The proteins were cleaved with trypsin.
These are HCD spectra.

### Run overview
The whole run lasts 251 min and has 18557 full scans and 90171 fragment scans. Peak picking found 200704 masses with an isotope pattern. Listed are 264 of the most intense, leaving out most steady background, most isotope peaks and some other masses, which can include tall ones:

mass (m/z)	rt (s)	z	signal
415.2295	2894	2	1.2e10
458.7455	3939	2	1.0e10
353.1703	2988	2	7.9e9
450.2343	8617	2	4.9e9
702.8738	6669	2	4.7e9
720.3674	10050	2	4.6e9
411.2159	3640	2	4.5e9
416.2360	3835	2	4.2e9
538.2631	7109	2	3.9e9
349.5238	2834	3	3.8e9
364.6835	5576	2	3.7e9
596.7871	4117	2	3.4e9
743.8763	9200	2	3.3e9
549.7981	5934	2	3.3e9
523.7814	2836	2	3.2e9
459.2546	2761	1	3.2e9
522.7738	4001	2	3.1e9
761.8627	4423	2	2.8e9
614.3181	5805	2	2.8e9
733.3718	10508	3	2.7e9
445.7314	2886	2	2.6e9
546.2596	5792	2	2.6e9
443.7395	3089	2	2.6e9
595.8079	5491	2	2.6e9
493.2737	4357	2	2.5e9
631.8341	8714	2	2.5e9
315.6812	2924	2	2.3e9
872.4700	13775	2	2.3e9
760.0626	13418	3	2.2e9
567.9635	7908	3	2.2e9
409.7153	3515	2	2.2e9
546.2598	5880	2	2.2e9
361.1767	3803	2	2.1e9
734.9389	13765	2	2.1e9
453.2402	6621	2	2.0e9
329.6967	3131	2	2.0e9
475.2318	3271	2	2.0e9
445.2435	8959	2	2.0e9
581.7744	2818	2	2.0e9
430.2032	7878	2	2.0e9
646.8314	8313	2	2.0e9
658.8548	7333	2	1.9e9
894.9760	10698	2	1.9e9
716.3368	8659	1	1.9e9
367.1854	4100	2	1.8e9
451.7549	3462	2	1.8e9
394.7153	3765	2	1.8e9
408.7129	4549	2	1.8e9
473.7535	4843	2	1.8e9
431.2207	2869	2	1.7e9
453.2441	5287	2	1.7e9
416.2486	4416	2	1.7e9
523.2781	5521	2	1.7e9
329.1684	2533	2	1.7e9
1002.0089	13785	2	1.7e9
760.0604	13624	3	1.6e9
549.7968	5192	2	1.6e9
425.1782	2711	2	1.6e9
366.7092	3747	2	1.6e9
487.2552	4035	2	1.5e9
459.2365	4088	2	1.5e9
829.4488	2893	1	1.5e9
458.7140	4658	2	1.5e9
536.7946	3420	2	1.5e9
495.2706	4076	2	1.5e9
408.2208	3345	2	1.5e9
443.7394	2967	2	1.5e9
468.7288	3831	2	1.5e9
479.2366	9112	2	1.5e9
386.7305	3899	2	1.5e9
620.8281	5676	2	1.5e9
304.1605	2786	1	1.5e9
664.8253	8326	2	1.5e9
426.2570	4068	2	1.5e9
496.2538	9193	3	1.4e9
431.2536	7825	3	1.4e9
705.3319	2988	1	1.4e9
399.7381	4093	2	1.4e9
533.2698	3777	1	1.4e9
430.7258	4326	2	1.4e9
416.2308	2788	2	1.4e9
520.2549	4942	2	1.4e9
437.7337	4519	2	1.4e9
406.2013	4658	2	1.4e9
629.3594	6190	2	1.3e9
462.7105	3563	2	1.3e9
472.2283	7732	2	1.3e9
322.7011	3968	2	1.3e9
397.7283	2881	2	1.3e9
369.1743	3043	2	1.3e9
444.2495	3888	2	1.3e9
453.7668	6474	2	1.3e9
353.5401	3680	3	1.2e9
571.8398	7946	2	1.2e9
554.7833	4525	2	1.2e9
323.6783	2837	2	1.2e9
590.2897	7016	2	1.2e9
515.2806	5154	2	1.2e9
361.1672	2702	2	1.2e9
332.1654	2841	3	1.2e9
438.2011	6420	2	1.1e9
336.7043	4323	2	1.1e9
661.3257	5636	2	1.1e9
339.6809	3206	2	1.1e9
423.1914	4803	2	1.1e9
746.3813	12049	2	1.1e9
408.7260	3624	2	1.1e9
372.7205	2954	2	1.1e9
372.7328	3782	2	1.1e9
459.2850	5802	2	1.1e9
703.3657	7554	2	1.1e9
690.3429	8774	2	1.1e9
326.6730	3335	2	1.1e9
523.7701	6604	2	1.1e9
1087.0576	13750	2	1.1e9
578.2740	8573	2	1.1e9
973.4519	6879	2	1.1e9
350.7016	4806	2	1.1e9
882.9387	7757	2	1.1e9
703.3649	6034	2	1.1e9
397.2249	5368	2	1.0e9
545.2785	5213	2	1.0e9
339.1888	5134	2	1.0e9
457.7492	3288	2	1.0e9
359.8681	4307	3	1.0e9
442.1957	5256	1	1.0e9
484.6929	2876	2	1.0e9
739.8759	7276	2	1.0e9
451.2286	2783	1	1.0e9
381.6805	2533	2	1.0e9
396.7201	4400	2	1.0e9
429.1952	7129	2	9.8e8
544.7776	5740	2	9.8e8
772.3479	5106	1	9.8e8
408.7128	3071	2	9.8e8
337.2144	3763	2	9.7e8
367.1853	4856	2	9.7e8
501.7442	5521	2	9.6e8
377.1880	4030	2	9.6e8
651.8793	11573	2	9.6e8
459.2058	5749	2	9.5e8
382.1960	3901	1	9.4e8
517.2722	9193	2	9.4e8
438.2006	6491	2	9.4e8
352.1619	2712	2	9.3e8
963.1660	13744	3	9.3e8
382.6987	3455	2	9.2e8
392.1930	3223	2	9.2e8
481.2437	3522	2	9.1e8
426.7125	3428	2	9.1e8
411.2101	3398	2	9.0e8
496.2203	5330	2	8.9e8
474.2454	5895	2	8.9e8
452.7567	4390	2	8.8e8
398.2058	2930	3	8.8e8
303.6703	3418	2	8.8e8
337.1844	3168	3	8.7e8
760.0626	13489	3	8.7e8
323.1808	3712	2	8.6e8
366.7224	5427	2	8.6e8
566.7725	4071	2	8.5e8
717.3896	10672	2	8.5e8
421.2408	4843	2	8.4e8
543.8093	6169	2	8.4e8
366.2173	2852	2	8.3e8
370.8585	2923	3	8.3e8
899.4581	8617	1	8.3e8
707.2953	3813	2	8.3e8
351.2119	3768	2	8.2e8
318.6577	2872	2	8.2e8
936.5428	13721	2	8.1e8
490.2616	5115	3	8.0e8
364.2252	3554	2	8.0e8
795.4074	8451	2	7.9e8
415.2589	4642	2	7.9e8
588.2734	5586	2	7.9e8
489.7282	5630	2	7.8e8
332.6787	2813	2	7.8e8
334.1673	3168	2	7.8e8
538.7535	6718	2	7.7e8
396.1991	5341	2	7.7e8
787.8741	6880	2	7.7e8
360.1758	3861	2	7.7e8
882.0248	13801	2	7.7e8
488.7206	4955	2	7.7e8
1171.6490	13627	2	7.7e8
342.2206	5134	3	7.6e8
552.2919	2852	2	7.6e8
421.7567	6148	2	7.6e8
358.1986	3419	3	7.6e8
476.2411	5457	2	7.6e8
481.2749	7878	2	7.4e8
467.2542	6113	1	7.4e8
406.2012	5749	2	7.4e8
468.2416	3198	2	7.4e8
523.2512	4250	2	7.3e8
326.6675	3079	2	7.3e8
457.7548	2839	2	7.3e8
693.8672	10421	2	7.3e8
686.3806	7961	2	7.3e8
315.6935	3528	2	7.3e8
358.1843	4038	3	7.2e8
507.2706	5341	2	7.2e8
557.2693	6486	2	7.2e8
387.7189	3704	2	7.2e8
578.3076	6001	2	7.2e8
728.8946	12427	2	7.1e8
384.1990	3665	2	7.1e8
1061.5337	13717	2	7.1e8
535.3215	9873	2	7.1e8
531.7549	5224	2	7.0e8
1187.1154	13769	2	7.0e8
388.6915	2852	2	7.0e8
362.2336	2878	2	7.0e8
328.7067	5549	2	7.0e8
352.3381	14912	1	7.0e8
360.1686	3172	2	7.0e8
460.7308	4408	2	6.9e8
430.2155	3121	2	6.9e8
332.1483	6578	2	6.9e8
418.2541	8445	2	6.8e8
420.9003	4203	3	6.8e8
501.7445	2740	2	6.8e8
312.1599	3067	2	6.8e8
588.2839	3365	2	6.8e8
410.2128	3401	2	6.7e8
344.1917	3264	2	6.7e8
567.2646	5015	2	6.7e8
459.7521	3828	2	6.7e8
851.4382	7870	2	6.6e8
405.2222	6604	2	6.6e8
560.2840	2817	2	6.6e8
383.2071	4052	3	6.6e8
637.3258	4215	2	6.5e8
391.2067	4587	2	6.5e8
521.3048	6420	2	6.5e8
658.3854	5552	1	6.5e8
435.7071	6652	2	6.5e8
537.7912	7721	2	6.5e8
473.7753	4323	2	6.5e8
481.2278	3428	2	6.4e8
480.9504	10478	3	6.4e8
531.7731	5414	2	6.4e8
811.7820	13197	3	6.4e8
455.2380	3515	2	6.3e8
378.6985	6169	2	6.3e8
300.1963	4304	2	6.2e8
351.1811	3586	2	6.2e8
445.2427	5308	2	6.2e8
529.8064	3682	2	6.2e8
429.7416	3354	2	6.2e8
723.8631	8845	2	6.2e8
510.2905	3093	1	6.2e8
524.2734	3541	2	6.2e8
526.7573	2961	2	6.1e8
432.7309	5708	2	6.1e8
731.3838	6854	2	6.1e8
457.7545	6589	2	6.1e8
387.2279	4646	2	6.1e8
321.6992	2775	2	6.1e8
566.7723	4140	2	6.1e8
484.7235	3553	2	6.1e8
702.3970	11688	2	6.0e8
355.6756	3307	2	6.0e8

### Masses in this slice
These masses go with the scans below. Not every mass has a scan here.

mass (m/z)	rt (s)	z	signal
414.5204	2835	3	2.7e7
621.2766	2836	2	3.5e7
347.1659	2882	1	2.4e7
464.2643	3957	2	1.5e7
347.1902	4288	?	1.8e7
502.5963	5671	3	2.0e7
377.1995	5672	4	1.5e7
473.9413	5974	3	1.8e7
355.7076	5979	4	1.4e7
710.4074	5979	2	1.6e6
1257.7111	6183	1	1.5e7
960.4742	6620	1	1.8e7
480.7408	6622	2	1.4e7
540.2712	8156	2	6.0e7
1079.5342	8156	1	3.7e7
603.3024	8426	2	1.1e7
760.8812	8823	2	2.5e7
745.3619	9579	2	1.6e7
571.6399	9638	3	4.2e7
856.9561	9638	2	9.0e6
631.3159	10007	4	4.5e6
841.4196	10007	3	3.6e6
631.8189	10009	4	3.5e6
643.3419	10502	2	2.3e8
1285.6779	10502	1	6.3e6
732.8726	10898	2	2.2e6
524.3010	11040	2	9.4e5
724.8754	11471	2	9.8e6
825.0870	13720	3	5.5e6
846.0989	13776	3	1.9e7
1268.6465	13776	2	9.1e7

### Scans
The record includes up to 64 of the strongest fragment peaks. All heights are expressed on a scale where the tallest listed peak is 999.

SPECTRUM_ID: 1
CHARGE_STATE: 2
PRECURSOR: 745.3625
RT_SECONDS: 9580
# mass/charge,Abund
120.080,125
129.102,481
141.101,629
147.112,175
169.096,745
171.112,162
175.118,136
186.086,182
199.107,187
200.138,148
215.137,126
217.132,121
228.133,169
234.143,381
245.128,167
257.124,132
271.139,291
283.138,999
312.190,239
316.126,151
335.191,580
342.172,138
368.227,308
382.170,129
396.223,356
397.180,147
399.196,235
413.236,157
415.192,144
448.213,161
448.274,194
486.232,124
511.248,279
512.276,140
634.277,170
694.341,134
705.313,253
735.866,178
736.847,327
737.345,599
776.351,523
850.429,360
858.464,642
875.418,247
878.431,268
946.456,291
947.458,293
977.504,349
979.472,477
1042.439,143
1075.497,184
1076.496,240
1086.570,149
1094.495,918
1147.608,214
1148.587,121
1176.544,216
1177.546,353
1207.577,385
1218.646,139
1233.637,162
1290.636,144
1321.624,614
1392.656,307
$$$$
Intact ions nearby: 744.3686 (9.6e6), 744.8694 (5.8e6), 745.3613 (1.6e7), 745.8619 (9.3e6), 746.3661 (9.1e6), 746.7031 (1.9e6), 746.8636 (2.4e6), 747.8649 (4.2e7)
Call: PANLDELC[+57.0215]EITSK (prob. 0.99)
Fragment assignments: 147.11 -> y1, 234.14 -> y2, 335.19 -> y3, 448.27 -> y4, 737.35 -> y6, 850.43 -> y7, 979.47 -> y8, 1094.50 -> y9, 1207.58 -> y10, 1321.62 -> y11, 1392.66 -> y12, 169.10 -> b2, 283.14 -> b3, 396.22 -> b4, 511.25 -> b5, 1042.44 -> b9, 129.10 -> y1-H2O, 1076.50 -> y9-H2O, 141.10 -> a2, 368.23 -> a4, 736.85 -> precursor-NH3²⁺, 186.09 -> AN internal, 200.14 -> NL-CO internal, 215.14 -> IT internal, 228.13 -> NL internal

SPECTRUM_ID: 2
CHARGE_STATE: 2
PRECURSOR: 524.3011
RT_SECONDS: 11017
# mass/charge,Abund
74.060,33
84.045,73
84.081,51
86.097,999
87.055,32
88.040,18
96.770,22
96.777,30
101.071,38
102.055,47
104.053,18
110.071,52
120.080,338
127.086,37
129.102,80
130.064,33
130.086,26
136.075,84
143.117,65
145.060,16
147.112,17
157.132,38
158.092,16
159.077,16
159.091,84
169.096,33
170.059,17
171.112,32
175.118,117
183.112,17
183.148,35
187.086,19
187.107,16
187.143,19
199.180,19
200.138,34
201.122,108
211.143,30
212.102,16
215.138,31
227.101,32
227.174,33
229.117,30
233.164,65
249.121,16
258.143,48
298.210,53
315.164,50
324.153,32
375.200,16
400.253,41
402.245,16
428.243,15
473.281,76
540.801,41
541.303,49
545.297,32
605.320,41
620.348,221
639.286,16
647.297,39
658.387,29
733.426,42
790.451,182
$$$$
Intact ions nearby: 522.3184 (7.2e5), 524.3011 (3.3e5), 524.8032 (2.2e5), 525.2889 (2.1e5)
Call: SGLGLFANLR (prob. 0.99)
Fragment assignments: 175.12 -> y1, 402.25 -> y3, 473.28 -> y4, 620.35 -> y5, 733.43 -> y6, 790.45 -> y7, 145.06 -> b2, 258.14 -> b3, 315.16 -> b4, 428.24 -> b5, 158.09 -> y1-NH3, 400.25 -> a5, 143.12 -> GL-CO internal, 171.11 -> GL internal, 86.10 -> L/I immonium, 87.06 -> N immonium, 120.08 -> F immonium

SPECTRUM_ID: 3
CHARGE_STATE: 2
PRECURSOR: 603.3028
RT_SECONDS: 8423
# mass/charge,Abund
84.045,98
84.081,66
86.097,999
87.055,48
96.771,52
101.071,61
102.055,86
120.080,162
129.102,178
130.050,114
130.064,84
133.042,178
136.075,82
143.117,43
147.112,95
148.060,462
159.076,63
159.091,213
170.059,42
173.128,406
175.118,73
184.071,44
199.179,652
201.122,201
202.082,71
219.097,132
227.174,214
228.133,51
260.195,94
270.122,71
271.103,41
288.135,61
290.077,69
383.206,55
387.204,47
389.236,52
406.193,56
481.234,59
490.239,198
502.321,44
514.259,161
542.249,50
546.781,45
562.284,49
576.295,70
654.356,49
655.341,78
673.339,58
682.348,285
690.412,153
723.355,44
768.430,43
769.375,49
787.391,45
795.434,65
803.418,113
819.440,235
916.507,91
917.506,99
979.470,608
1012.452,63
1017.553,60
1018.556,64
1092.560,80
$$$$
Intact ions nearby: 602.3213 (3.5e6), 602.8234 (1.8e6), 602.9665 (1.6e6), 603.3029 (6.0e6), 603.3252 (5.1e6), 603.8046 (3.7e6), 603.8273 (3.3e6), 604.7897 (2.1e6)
Call: SIGSTGGLLNSAE (prob. 0.75) / none of these (prob. 0.25)
Fragment assignments: 148.06 -> y1, 219.10 -> y2, 201.12 -> b2, 673.34 -> b8, 130.05 -> y1-H2O, 542.25 -> b7-H2O, 655.34 -> b8-H2O, 768.43 -> b9-H2O, 173.13 -> a2, 228.13 -> GGL internal, 84.05 -> E-H2O immonium, 86.10 -> L/I immonium, 87.06 -> N immonium, 102.06 -> E immonium

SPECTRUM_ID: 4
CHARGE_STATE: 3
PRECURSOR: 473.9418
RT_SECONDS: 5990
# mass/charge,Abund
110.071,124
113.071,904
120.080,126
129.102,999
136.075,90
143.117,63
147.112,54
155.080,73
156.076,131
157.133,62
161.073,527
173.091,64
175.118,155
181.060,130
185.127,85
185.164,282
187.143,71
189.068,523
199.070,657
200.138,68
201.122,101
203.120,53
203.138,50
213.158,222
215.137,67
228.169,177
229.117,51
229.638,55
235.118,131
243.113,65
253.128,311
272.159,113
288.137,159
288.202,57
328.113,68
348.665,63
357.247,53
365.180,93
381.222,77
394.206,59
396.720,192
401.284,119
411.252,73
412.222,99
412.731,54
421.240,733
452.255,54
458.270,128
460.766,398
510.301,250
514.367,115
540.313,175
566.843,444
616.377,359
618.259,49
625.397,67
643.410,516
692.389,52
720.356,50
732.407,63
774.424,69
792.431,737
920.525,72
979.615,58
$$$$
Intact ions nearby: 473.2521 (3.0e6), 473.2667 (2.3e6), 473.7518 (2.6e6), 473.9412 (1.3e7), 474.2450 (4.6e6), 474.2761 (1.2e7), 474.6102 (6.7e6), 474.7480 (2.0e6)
Call: GMVLVKPNSIKPH (prob. 0.99)
Fragment assignments: 156.08 -> y1, 253.13 -> y2, 381.22 -> y3, 792.43 -> y7, 396.72 -> y7²⁺, 920.53 -> y8, 460.77 -> y8²⁺, 510.30 -> y9²⁺, 566.84 -> y10²⁺, 616.38 -> y11²⁺, 411.25 -> y11³⁺, 189.07 -> b2, 288.14 -> b3, 235.12 -> y2-H2O, 774.42 -> y7-H2O, 452.26 -> y8-NH3²⁺, 161.07 -> a2, 540.31 -> PNSIK internal, 110.07 -> H immonium

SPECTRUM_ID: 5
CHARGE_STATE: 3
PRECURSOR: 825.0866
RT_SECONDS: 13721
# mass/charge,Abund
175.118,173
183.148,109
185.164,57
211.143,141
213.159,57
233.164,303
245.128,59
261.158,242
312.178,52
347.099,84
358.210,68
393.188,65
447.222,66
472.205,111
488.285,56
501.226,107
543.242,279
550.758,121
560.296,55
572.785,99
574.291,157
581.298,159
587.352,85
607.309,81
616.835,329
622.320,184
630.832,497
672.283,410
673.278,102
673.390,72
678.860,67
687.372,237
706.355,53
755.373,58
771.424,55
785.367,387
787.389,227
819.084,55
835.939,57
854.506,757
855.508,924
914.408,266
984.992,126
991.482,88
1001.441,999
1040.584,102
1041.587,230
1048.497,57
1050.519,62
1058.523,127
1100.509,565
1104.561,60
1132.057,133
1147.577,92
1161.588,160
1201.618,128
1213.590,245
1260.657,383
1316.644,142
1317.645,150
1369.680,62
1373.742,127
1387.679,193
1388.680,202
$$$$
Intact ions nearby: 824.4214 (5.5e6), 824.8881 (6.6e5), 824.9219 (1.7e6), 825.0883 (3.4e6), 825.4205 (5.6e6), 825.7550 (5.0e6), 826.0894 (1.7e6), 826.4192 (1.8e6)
Call: LPFFGEKDLGVIVNE[+14.0157]LESC[+57.0215]HR (prob. 0.20) / LPFFGEKDLGVIVNELE[+14.0157]SC[+57.0215]HR (prob. 0.20) / none of these (prob. 0.60)
Fragment assignments (best match): 175.12 -> y1, 312.18 -> y2, 472.21 -> y3, 1369.68 -> y11, 984.99 -> y17²⁺, 1058.52 -> y18²⁺, 1132.06 -> y19²⁺, 787.39 -> y20³⁺, 211.14 -> b2, 358.21 -> b3, 1104.56 -> b10, 183.15 -> a2, 819.08 -> precursor-H2O³⁺

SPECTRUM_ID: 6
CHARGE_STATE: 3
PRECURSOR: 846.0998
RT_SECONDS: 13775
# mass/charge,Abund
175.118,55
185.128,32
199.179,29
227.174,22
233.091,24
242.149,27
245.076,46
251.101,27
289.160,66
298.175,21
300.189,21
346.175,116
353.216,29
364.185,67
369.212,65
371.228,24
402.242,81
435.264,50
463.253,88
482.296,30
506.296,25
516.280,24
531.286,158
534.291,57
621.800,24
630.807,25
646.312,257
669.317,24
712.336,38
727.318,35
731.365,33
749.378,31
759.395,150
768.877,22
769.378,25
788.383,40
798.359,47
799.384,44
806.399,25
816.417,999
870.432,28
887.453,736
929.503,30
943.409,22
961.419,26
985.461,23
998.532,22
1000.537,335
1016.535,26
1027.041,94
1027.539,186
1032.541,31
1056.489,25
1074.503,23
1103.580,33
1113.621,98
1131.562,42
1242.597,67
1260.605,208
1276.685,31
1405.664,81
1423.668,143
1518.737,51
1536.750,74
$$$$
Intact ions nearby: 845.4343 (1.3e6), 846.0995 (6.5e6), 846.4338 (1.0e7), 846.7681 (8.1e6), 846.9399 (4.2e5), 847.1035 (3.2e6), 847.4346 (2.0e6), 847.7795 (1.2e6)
Call: YSLVAGGTGPLDEYLIAGLDEINR (prob. 0.99)
Fragment assignments: 175.12 -> y1, 289.16 -> y2, 402.24 -> y3, 531.29 -> y4, 646.31 -> y5, 759.40 -> y6, 816.42 -> y7, 887.45 -> y8, 1000.54 -> y9, 1113.62 -> y10, 1276.69 -> y11, 251.10 -> b2, 364.19 -> b3, 463.25 -> b4, 534.29 -> b5, 749.38 -> b8, 806.40 -> b9, 1016.54 -> b11, 1131.56 -> b12, 1260.61 -> b13, 1423.67 -> b14, 1536.75 -> b15, 799.38 -> y7-NH3, 870.43 -> y8-NH3, 233.09 -> b2-H2O, 346.18 -> b3-H2O, 516.28 -> b5-H2O, 731.37 -> b8-H2O, 788.38 -> b9-H2O, 998.53 -> b11-H2O, 1242.60 -> b13-H2O, 1405.66 -> b14-H2O, 1518.74 -> b15-H2O, 506.30 -> a5, 185.13 -> IA internal, 199.18 -> LI-CO internal, 227.17 -> LI internal, 242.15 -> IAG internal, 245.08 -> DE internal, 300.19 -> SLV internal, 369.21 -> TGPL internal, 371.23 -> SLVA internal

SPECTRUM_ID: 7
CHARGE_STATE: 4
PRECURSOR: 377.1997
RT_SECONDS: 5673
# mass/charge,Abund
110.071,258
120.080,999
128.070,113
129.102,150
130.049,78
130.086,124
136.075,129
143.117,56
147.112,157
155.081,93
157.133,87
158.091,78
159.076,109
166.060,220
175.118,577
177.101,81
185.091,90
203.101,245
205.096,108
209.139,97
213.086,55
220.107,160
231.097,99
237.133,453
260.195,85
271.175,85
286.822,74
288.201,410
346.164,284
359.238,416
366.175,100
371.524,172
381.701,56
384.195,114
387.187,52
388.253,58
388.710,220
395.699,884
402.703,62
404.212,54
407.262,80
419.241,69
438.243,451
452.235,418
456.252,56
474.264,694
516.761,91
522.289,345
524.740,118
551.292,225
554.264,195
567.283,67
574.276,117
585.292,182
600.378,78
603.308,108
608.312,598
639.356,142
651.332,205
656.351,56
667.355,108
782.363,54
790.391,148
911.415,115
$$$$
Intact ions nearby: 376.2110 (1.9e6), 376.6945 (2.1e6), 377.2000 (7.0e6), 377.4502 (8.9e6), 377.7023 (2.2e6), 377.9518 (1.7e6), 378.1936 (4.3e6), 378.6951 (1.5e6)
Call: VHEGRPNIEDAIR (prob. 0.99)
Fragment assignments: 175.12 -> y1, 288.20 -> y2, 359.24 -> y3, 474.26 -> y4, 603.31 -> y5, 237.13 -> b2, 366.18 -> b3, 790.39 -> b7, 395.70 -> b7²⁺, 516.76 -> b9²⁺, 574.28 -> b10²⁺, 158.09 -> y1-NH3, 271.18 -> y2-NH3, 456.25 -> y4-H2O, 585.29 -> y5-H2O, 387.19 -> b7-NH3²⁺, 209.14 -> a2, 110.07 -> H immonium

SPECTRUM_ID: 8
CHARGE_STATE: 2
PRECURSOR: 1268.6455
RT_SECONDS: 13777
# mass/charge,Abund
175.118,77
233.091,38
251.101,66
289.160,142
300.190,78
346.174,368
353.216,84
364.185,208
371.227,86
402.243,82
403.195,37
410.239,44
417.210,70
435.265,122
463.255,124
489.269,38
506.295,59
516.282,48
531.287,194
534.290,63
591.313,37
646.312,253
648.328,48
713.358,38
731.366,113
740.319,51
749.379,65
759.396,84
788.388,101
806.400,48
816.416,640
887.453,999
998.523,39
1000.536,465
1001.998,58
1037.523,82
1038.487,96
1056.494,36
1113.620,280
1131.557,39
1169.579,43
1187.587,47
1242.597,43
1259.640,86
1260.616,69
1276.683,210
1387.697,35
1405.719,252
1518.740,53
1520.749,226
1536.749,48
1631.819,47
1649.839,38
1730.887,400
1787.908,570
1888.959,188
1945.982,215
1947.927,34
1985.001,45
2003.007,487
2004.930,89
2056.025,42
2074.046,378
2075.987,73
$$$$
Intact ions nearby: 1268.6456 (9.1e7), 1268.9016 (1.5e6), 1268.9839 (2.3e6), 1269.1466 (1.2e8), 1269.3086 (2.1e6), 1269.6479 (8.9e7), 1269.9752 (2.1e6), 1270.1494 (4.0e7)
The same neutral mass as scan 6, in a different charge state and at about the same time. The peaks in common include scan 6's y4, y5, y6, y7, y8, y9, y10 and y11.
Call: YSLVAGGTGPLDEYLIAGLDEINR (prob. 0.99)
Fragment assignments: 175.12 -> y1, 289.16 -> y2, 402.24 -> y3, 531.29 -> y4, 646.31 -> y5, 759.40 -> y6, 816.42 -> y7, 887.45 -> y8, 1000.54 -> y9, 1113.62 -> y10, 1276.68 -> y11, 1405.72 -> y12, 1520.75 -> y13, 1730.89 -> y15, 1787.91 -> y16, 1888.96 -> y17, 1945.98 -> y18, 2003.01 -> y19, 1002.00 -> y19²⁺, 2074.05 -> y20, 1037.52 -> y20²⁺, 251.10 -> b2, 364.19 -> b3, 463.26 -> b4, 534.29 -> b5, 591.31 -> b6, 648.33 -> b7, 749.38 -> b8, 806.40 -> b9, 1131.56 -> b12, 1536.75 -> b15, 1649.84 -> b16, 1985.00 -> y19-H2O, 2056.03 -> y20-H2O, 233.09 -> b2-H2O, 346.17 -> b3-H2O, 516.28 -> b5-H2O, 731.37 -> b8-H2O, 788.39 -> b9-H2O, 998.52 -> b11-H2O, 1242.60 -> b13-H2O, 1518.74 -> b15-H2O, 1631.82 -> b16-H2O, 506.30 -> a5, 1259.64 -> precursor-H2O²⁺, 300.19 -> SLV internal, 371.23 -> SLVA internal

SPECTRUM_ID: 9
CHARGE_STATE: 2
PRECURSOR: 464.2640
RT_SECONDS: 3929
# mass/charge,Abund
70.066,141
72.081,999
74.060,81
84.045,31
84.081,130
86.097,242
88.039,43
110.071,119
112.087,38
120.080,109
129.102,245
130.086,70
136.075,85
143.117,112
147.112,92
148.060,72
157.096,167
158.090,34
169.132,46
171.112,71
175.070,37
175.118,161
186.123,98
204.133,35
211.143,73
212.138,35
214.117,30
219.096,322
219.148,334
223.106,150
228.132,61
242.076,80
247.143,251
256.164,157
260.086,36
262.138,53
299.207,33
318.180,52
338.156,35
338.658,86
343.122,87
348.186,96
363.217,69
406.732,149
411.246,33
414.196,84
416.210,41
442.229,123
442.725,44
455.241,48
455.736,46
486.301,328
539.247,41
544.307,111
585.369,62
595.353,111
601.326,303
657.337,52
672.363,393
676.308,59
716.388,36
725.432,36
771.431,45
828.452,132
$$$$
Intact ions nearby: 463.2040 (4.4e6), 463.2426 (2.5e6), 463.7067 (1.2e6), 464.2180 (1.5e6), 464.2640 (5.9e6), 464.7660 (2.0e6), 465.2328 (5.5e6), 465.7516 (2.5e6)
Call: VGVAGPVGSGK (prob. 0.99)
Fragment assignments: 147.11 -> y1, 204.13 -> y2, 348.19 -> y4, 544.31 -> y6, 601.33 -> y7, 672.36 -> y8, 771.43 -> y9, 828.45 -> y10, 157.10 -> b2, 256.16 -> b3, 130.09 -> y1-NH3, 186.12 -> y2-H2O, 129.10 -> a2, 228.13 -> GVA internal, 70.07 -> P immonium, 72.08 -> V immonium, 84.08 -> K-NH3 immonium

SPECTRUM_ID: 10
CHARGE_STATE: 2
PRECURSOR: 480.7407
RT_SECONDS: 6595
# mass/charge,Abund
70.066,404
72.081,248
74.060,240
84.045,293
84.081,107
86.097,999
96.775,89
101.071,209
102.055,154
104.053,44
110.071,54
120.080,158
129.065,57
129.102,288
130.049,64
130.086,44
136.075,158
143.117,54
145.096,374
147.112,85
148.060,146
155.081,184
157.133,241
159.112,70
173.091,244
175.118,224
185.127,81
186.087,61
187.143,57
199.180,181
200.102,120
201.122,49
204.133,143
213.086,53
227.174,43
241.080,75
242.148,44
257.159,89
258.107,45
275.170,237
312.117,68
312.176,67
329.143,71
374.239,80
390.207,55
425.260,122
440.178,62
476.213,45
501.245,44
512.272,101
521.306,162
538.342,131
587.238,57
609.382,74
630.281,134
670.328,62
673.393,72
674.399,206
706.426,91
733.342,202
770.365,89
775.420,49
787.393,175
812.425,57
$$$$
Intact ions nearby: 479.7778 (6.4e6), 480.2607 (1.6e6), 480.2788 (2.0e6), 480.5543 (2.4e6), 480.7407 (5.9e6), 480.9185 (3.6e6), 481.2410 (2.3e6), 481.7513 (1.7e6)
Call: [-17.0265]-QEAQFVAGK (prob. 0.99)
Fragment assignments: 147.11 -> y1, 204.13 -> y2, 275.17 -> y3, 374.24 -> y4, 521.31 -> y5, 241.08 -> b2, 312.12 -> b3, 440.18 -> b4, 587.24 -> b5, 129.10 -> y1-H2O, 130.09 -> y1-NH3, 257.16 -> y3-H2O, 84.05 -> a1, 213.09 -> a2, 329.14 -> EAQ internal, 476.21 -> EAQF internal, 72.08 -> V immonium, 84.08 -> K-NH3 immonium, 101.07 -> Q immonium, 102.06 -> E immonium, 120.08 -> F immonium

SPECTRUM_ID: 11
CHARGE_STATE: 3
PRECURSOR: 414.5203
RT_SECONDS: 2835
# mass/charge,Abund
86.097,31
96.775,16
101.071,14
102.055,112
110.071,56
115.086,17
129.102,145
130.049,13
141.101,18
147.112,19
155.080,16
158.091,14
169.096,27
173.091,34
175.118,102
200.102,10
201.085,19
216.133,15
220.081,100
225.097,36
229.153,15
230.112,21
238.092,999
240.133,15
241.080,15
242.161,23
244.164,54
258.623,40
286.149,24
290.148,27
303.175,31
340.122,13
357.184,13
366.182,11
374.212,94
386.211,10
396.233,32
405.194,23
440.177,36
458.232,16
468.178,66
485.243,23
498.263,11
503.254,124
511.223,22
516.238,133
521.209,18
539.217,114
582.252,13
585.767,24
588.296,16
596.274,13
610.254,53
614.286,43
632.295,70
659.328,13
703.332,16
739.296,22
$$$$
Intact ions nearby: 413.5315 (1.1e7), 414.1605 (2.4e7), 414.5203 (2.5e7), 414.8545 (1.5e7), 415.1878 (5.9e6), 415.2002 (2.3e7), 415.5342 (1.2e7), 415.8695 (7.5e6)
Call: SHDGAAAEEAQR (prob. 0.99)
Fragment assignments: 175.12 -> y1, 303.18 -> y2, 374.21 -> y3, 503.25 -> y4, 632.30 -> y5, 703.33 -> y6, 225.10 -> b2, 340.12 -> b3, 468.18 -> b5, 539.22 -> b6, 610.25 -> b7, 739.30 -> b8, 158.09 -> y1-NH3, 286.15 -> y2-NH3, 357.18 -> y3-NH3, 485.24 -> y4-H2O, 614.29 -> y5-H2O, 521.21 -> b6-H2O, 511.22 -> a6, 200.10 -> GAA internal, 101.07 -> Q immonium, 102.06 -> E immonium, 110.07 -> H immonium

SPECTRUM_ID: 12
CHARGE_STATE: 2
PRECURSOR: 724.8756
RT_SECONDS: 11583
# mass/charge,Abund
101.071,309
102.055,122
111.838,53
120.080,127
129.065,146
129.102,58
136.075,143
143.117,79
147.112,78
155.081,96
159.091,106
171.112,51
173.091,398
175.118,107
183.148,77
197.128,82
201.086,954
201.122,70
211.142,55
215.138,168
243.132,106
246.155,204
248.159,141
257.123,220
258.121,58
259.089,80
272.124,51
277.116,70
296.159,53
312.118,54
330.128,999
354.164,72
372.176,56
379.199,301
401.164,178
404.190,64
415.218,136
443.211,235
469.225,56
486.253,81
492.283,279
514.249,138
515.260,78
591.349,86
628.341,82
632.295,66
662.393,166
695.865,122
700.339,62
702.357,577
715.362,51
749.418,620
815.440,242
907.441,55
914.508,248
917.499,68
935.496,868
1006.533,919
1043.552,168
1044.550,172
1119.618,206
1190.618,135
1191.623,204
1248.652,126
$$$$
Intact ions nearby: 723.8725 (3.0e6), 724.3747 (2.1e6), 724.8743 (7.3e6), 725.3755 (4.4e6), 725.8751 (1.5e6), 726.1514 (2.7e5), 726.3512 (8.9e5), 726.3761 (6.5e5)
Call: AEEIAWSAVIMTK (prob. 0.99)
Fragment assignments: 147.11 -> y1, 248.16 -> y2, 379.20 -> y3, 492.28 -> y4, 591.35 -> y5, 662.39 -> y6, 749.42 -> y7, 935.50 -> y8, 1006.53 -> y9, 1119.62 -> y10, 1248.65 -> y11, 201.09 -> b2, 330.13 -> b3, 443.21 -> b4, 514.25 -> b5, 129.10 -> y1-H2O, 312.12 -> b3-H2O, 173.09 -> a2, 415.22 -> a4, 486.25 -> a5, 143.12 -> AV-CO internal, 171.11 -> AV internal, 215.14 -> EI-CO internal, 243.13 -> EI internal, 258.12 -> AW internal, 259.09 -> EE internal, 354.16 -> EEI-H2O internal, 372.18 -> EEI internal, 102.06 -> E immonium, 159.09 -> W immonium

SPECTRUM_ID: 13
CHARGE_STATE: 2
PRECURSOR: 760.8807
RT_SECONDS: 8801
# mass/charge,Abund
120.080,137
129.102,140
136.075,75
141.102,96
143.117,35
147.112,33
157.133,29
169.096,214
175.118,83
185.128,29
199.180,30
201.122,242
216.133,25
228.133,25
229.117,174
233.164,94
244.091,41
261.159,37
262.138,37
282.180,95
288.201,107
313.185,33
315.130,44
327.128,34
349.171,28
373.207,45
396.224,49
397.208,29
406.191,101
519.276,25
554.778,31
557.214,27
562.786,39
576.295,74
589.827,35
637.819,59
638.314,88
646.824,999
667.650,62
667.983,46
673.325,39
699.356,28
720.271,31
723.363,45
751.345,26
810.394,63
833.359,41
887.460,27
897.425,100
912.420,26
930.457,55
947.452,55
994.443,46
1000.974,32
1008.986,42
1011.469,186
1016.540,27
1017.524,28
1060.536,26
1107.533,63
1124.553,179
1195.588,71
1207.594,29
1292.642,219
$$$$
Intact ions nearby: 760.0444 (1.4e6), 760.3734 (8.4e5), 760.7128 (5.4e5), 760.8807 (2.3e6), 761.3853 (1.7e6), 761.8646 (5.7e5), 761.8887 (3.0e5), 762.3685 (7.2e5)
Call: VEPALNSSFGLGSKD (prob. 0.99)
Fragment assignments: 262.14 -> y2, 349.17 -> y3, 406.19 -> y4, 519.28 -> y5, 576.30 -> y6, 723.36 -> y7, 810.39 -> y8, 897.43 -> y9, 1011.47 -> y10, 1124.55 -> y11, 1195.59 -> y12, 1292.64 -> y13, 646.82 -> y13²⁺, 229.12 -> b2, 397.21 -> b4, 994.44 -> y10-NH3, 1107.53 -> y11-NH3, 637.82 -> y13-H2O²⁺, 638.31 -> y13-NH3²⁺, 201.12 -> a2, 141.10 -> PA-CO internal, 157.13 -> AL-CO internal, 169.10 -> PA internal, 185.13 -> AL internal, 216.13 -> SK internal, 228.13 -> LN internal, 282.18 -> PAL internal, 396.22 -> PALN internal, 120.08 -> F immonium

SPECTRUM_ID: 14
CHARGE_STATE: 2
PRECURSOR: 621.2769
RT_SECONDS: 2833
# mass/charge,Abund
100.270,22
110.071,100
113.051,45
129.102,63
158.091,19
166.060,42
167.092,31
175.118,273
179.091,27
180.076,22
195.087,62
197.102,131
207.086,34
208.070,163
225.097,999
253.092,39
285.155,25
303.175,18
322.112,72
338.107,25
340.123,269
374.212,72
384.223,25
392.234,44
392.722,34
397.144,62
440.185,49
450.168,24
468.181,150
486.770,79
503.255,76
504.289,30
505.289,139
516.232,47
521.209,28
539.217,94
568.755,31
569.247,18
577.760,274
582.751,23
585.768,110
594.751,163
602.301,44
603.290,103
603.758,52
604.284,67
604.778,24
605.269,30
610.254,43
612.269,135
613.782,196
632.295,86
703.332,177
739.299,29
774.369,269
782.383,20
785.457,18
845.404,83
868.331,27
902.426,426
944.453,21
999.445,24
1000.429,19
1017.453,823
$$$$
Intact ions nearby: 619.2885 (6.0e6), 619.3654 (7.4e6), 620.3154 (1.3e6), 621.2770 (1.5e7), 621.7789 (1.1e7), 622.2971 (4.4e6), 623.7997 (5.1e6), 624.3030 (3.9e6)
The same neutral mass as scan 11, at another charge and at about the same time. Shared peaks include scan 11's b7, b8, y1, y2, y3, y4, y5 and y6.
Call: SHDGAAAEEAQR (prob. 0.99)
Fragment assignments: 175.12 -> y1, 303.18 -> y2, 374.21 -> y3, 503.26 -> y4, 632.30 -> y5, 703.33 -> y6, 774.37 -> y7, 845.40 -> y8, 902.43 -> y9, 1017.45 -> y10, 577.76 -> y11²⁺, 225.10 -> b2, 340.12 -> b3, 397.14 -> b4, 468.18 -> b5, 539.22 -> b6, 610.25 -> b7, 739.30 -> b8, 868.33 -> b9, 158.09 -> y1-NH3, 999.45 -> y10-H2O, 1000.43 -> y10-NH3, 568.76 -> y11-H2O²⁺, 569.25 -> y11-NH3²⁺, 207.09 -> b2-H2O, 322.11 -> b3-H2O, 450.17 -> b5-H2O, 521.21 -> b6-H2O, 197.10 -> a2, 440.19 -> a5, 612.27 -> precursor-H2O²⁺, 253.09 -> HD internal, 110.07 -> H immonium

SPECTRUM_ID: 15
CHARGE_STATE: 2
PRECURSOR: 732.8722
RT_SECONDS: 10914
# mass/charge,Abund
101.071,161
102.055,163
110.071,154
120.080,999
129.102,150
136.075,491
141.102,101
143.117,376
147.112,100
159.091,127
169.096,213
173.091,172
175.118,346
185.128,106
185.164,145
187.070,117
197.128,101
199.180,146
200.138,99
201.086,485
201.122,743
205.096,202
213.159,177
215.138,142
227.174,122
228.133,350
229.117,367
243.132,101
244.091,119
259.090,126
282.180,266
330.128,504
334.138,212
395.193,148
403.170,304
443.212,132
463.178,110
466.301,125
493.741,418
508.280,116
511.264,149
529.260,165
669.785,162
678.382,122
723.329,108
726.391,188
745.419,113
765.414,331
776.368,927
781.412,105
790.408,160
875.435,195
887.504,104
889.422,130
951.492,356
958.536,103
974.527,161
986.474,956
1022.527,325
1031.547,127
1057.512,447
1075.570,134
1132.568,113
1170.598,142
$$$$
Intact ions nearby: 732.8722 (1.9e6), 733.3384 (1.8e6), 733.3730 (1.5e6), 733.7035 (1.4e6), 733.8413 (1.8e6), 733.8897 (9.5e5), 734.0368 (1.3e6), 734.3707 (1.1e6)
Compared with scan 12, this peptide measures about 15.99 Da heavier. Recurring here: that scan's b2, b3, b4 and y1. Shifted by that mass: that scan's y3 to 395.19, y4 to 508.28, y6 to 678.38, y7 to 765.41, y8 to 951.49.
Call: AEEIAWSAVIM[+15.9949]TK (prob. 0.99)
Fragment assignments: 147.11 -> y1, 395.19 -> y3, 508.28 -> y4, 678.38 -> y6, 765.41 -> y7, 951.49 -> y8, 1022.53 -> y9, 201.09 -> b2, 330.13 -> b3, 443.21 -> b4, 129.10 -> y1-H2O, 958.54 -> y9-CH4SO, 173.09 -> a2, 102.06 -> E immonium, 159.09 -> W immonium

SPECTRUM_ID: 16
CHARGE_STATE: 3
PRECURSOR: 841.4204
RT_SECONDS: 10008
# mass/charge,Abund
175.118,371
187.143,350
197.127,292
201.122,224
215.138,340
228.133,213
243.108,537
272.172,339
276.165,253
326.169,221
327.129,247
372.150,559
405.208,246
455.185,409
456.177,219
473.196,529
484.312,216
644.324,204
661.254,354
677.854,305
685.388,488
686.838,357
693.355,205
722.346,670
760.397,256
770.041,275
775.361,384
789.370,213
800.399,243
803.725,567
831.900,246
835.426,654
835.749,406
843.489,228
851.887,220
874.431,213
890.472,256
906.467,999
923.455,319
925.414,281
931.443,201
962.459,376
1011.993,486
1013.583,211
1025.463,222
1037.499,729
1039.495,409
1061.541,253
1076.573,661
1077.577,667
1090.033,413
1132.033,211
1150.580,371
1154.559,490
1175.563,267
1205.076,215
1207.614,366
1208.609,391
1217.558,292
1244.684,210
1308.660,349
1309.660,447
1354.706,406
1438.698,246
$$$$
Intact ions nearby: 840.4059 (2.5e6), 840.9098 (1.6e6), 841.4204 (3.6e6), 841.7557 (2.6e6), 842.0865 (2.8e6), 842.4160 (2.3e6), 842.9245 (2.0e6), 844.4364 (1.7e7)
Call: ITEGVVKDEYTHLNYGQEWLK (prob. 0.99)
Fragment assignments: 760.40 -> y6, 923.46 -> y7, 1037.50 -> y8, 1150.58 -> y9, 644.32 -> y10²⁺, 962.46 -> y15²⁺, 1011.99 -> y16²⁺, 1090.03 -> y18²⁺, 1154.56 -> y19²⁺, 770.04 -> y19³⁺, 1205.08 -> y20²⁺, 803.73 -> y20³⁺, 215.14 -> b2, 686.84 -> b12²⁺, 800.40 -> b14²⁺, 1132.03 -> b19²⁺, 831.90 -> y13-H2O²⁺, 197.13 -> b2-H2O, 326.17 -> b3-H2O, 187.14 -> a2, 835.75 -> precursor-NH3³⁺

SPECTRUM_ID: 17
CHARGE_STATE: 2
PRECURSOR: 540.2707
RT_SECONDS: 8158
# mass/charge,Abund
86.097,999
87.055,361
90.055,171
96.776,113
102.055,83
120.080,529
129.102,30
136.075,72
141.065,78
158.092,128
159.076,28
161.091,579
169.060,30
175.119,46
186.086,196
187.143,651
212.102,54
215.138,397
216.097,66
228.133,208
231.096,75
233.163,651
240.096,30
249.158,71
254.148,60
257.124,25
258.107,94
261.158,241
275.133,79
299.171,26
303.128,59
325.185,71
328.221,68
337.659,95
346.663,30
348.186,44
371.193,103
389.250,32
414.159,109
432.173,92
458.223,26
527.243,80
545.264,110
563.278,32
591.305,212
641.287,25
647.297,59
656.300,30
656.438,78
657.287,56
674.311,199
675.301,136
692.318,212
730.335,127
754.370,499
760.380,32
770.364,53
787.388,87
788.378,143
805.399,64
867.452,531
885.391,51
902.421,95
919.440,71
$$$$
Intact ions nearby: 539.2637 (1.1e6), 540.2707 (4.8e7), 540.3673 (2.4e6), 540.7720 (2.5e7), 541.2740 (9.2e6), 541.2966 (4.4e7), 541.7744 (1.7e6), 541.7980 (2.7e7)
Call: FLSNTELNAA (prob. 0.99)
Fragment assignments: 90.06 -> y1, 161.09 -> y2, 275.13 -> y3, 261.16 -> b2, 348.19 -> b3, 563.28 -> b5, 692.32 -> b6, 805.40 -> b7, 919.44 -> b8, 257.12 -> y3-H2O, 258.11 -> y3-NH3, 371.19 -> y4-NH3, 545.26 -> b5-H2O, 674.31 -> b6-H2O, 675.30 -> b6-NH3, 787.39 -> b7-H2O, 788.38 -> b7-NH3, 902.42 -> b8-NH3, 233.16 -> a2, 158.09 -> NA-CO internal, 186.09 -> NA internal, 216.10 -> NT internal, 228.13 -> LN internal, 231.10 -> TE internal, 299.17 -> LNA internal, 303.13 -> SNT internal, 458.22 -> NTEL internal, 86.10 -> L/I immonium, 87.06 -> N immonium, 102.06 -> E immonium, 120.08 -> F immonium

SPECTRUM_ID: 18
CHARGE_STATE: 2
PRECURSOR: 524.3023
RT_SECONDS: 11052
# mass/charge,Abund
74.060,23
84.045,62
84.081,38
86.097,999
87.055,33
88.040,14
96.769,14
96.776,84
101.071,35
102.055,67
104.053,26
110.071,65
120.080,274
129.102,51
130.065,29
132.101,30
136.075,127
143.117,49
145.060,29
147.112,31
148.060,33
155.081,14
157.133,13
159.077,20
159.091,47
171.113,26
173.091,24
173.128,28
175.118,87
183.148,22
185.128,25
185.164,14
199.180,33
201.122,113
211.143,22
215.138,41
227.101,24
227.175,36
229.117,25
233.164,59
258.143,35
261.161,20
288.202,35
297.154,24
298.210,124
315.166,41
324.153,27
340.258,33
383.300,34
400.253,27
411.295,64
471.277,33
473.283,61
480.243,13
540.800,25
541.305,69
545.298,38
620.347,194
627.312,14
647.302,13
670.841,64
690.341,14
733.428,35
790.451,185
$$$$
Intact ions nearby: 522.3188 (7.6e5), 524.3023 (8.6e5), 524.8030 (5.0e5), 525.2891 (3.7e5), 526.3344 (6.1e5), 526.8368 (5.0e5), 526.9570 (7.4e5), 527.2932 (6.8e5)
Same precursor as scan 2. The peaks in common include scan 2's b2, b3, b4, y1, y4, y5, y6 and y7.
Call: SGLGLFANLR (prob. 0.99)
Fragment assignments: 175.12 -> y1, 288.20 -> y2, 473.28 -> y4, 620.35 -> y5, 733.43 -> y6, 790.45 -> y7, 145.06 -> b2, 258.14 -> b3, 315.17 -> b4, 297.15 -> b4-H2O, 143.12 -> GL-CO internal, 171.11 -> GL internal, 86.10 -> L/I immonium, 87.06 -> N immonium, 120.08 -> F immonium

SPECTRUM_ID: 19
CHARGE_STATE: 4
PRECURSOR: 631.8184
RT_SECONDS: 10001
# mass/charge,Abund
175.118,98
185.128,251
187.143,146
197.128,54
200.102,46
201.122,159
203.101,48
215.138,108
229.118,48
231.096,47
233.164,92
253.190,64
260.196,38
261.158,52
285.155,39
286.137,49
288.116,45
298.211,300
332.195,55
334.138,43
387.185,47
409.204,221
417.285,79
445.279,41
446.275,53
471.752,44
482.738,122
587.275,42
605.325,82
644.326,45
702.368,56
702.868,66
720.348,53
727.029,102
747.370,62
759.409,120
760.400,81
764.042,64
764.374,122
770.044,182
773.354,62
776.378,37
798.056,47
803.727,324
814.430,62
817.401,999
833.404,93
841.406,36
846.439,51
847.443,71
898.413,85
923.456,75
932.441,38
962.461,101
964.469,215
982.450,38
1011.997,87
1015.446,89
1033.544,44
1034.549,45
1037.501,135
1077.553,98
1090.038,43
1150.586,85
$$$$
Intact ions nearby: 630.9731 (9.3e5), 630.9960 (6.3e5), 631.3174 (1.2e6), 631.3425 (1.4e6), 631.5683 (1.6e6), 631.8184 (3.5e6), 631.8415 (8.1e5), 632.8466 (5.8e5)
Call: ITEGVVKDEYTHLNYGQEWLK as its M+2 isotope (prob. 0.99)
Fragment assignments: 260.20 -> y2, 446.28 -> y3, 760.40 -> y6, 923.46 -> y7, 1037.50 -> y8, 1150.59 -> y9, 644.33 -> y10²⁺, 776.38 -> y12²⁺, 898.41 -> y14²⁺, 962.46 -> y15²⁺, 1012.00 -> y16²⁺, 1090.04 -> y18²⁺, 727.03 -> y18³⁺, 770.04 -> y19³⁺, 803.73 -> y20³⁺, 215.14 -> b2, 197.13 -> b2-H2O, 187.14 -> a2, 286.14 -> EGV internal, 288.12 -> TEG internal, 387.19 -> TEGV internal

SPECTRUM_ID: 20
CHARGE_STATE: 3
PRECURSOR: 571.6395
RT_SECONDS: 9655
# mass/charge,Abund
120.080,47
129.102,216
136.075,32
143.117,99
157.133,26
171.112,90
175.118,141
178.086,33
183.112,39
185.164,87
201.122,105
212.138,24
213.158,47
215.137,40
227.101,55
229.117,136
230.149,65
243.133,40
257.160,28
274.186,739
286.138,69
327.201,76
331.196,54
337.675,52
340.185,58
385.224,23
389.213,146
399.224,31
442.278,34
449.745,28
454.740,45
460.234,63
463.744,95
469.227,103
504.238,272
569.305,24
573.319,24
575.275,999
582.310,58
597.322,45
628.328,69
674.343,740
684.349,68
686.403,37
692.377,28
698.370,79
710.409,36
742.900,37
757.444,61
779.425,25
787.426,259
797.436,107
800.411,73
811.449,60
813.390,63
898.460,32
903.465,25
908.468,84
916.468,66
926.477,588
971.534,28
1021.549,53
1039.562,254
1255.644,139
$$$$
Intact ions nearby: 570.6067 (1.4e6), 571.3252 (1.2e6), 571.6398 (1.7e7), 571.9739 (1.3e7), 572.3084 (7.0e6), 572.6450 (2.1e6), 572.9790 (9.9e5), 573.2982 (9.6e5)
Call: IDTKPELEIVADDVR (prob. 0.99)
Fragment assignments: 175.12 -> y1, 274.19 -> y2, 389.21 -> y3, 504.24 -> y4, 575.28 -> y5, 674.34 -> y6, 337.68 -> y6²⁺, 787.43 -> y7, 916.47 -> y8, 1255.64 -> y11, 628.33 -> y11²⁺, 692.38 -> y12²⁺, 742.90 -> y13²⁺, 800.41 -> y14²⁺, 229.12 -> b2, 684.35 -> b6, 797.44 -> b7, 399.22 -> b7²⁺, 926.48 -> b8, 463.74 -> b8²⁺, 1039.56 -> b9, 257.16 -> y2-NH3, 898.46 -> y8-H2O, 779.43 -> b7-H2O, 908.47 -> b8-H2O, 454.74 -> b8-H2O²⁺, 1021.55 -> b9-H2O, 201.12 -> a2, 143.12 -> VA-CO internal, 171.11 -> VA internal, 185.16 -> IV-CO internal, 212.14 -> TK-H2O internal, 213.16 -> IV internal, 215.14 -> EL-CO internal, 227.10 -> PE internal, 230.15 -> TK internal, 243.13 -> EL internal, 286.14 -> VAD internal, 327.20 -> TKP internal, 340.19 -> PEL internal, 469.23 -> PELE internal, 582.31 -> PELEI internal

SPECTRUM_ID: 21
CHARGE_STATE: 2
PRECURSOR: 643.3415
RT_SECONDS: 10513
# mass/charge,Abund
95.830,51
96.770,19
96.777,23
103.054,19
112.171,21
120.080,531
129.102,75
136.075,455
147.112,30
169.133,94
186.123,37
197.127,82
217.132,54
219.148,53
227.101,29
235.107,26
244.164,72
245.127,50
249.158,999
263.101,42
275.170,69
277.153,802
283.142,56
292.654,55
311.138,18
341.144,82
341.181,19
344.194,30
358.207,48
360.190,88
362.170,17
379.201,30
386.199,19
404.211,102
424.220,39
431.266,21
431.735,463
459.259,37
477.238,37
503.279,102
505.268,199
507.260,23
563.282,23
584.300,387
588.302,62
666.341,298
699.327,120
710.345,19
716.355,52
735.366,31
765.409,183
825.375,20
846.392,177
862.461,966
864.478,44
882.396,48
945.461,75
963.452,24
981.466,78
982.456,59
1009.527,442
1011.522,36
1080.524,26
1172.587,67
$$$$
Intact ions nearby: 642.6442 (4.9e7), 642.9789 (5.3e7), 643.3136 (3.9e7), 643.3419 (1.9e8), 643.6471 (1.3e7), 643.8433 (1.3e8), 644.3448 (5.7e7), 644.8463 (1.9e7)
Call: IYFPVYVEGAK (prob. 0.99)
Fragment assignments: 147.11 -> y1, 275.17 -> y3, 404.21 -> y4, 503.28 -> y5, 666.34 -> y6, 765.41 -> y7, 862.46 -> y8, 431.74 -> y8²⁺, 1009.53 -> y9, 505.27 -> y9²⁺, 1172.59 -> y10, 277.15 -> b2, 424.22 -> b3, 129.10 -> y1-H2O, 386.20 -> y4-H2O, 249.16 -> a2, 169.13 -> PV-CO internal, 197.13 -> PV internal, 217.13 -> FP-CO internal, 245.13 -> FP internal, 283.14 -> YF-CO internal, 311.14 -> YF internal, 344.19 -> FPV internal, 360.19 -> PVY internal, 459.26 -> PVYV internal, 507.26 -> YFPV internal, 588.30 -> PVYVE internal, 120.08 -> F immonium, 136.08 -> Y immonium

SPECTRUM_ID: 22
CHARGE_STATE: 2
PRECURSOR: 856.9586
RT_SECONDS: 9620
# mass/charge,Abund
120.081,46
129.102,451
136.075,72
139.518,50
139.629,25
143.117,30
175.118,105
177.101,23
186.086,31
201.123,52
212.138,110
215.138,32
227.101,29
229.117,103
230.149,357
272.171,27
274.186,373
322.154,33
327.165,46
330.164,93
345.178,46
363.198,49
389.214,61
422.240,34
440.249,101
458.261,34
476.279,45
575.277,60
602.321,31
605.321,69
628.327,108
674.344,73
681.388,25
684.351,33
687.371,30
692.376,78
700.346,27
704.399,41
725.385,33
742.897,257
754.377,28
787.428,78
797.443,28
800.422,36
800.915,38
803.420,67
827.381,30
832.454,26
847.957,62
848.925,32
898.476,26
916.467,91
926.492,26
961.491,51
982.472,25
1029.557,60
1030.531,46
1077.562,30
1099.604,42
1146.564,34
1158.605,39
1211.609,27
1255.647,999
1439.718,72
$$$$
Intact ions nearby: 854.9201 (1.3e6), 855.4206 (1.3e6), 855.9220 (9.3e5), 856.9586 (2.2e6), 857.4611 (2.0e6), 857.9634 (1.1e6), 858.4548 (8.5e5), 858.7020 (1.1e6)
The same neutral mass as scan 20, in a different charge state. Recurring here: that scan's y5, y6, y7, y8, y11, y11²⁺, y12²⁺ and y13²⁺.
Call: IDTKPELEIVADDVR (prob. 0.99)
Fragment assignments: 175.12 -> y1, 274.19 -> y2, 389.21 -> y3, 575.28 -> y5, 674.34 -> y6, 787.43 -> y7, 916.47 -> y8, 1029.56 -> y9, 1158.61 -> y10, 1255.65 -> y11, 628.33 -> y11²⁺, 692.38 -> y12²⁺, 742.90 -> y13²⁺, 229.12 -> b2, 330.16 -> b3, 458.26 -> b4, 684.35 -> b6, 797.44 -> b7, 1439.72 -> b13, 440.25 -> b4-H2O, 201.12 -> a2, 847.96 -> precursor-H2O²⁺, 212.14 -> TK-H2O internal, 227.10 -> PE internal, 230.15 -> TK internal, 327.17 -> DTK-H2O internal, 345.18 -> DTK internal

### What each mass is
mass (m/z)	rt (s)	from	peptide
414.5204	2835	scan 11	SHDGAAAEEAQR
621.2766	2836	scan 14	SHDGAAAEEAQR
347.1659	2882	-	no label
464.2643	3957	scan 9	VGVAGPVGSGK
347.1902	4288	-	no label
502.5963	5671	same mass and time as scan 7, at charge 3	VHEGRPNIEDAIR
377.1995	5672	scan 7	VHEGRPNIEDAIR
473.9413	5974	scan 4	GMVLVKPNSIKPH
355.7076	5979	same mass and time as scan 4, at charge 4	GMVLVKPNSIKPH
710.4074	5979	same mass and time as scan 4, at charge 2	GMVLVKPNSIKPH
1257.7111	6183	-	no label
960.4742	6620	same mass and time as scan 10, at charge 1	[-17.0265]-QEAQFVAGK
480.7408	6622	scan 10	[-17.0265]-QEAQFVAGK
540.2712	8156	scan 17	FLSNTELNAA
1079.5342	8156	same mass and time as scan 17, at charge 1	FLSNTELNAA
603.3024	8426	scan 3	SIGSTGGLLNSAE (uncertain)
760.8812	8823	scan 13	VEPALNSSFGLGSKD
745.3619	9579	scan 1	PANLDELC[+57.0215]EITSK
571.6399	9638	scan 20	IDTKPELEIVADDVR
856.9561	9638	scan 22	IDTKPELEIVADDVR
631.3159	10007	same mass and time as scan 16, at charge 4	ITEGVVKDEYTHLNYGQEWLK
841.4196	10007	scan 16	ITEGVVKDEYTHLNYGQEWLK
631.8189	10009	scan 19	ITEGVVKDEYTHLNYGQEWLK as its M+2 isotope
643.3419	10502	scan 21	IYFPVYVEGAK
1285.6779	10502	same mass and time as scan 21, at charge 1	IYFPVYVEGAK
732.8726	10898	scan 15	AEEIAWSAVIM[+15.9949]TK
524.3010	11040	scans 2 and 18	SGLGLFANLR
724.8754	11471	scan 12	AEEIAWSAVIMTK
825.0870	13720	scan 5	LPFFGEKDLGVIVNE[+14.0157]LESC[+57.0215]HR (only a guess)
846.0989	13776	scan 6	YSLVAGGTGPLDEYLIAGLDEINR
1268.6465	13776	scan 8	YSLVAGGTGPLDEYLIAGLDEINR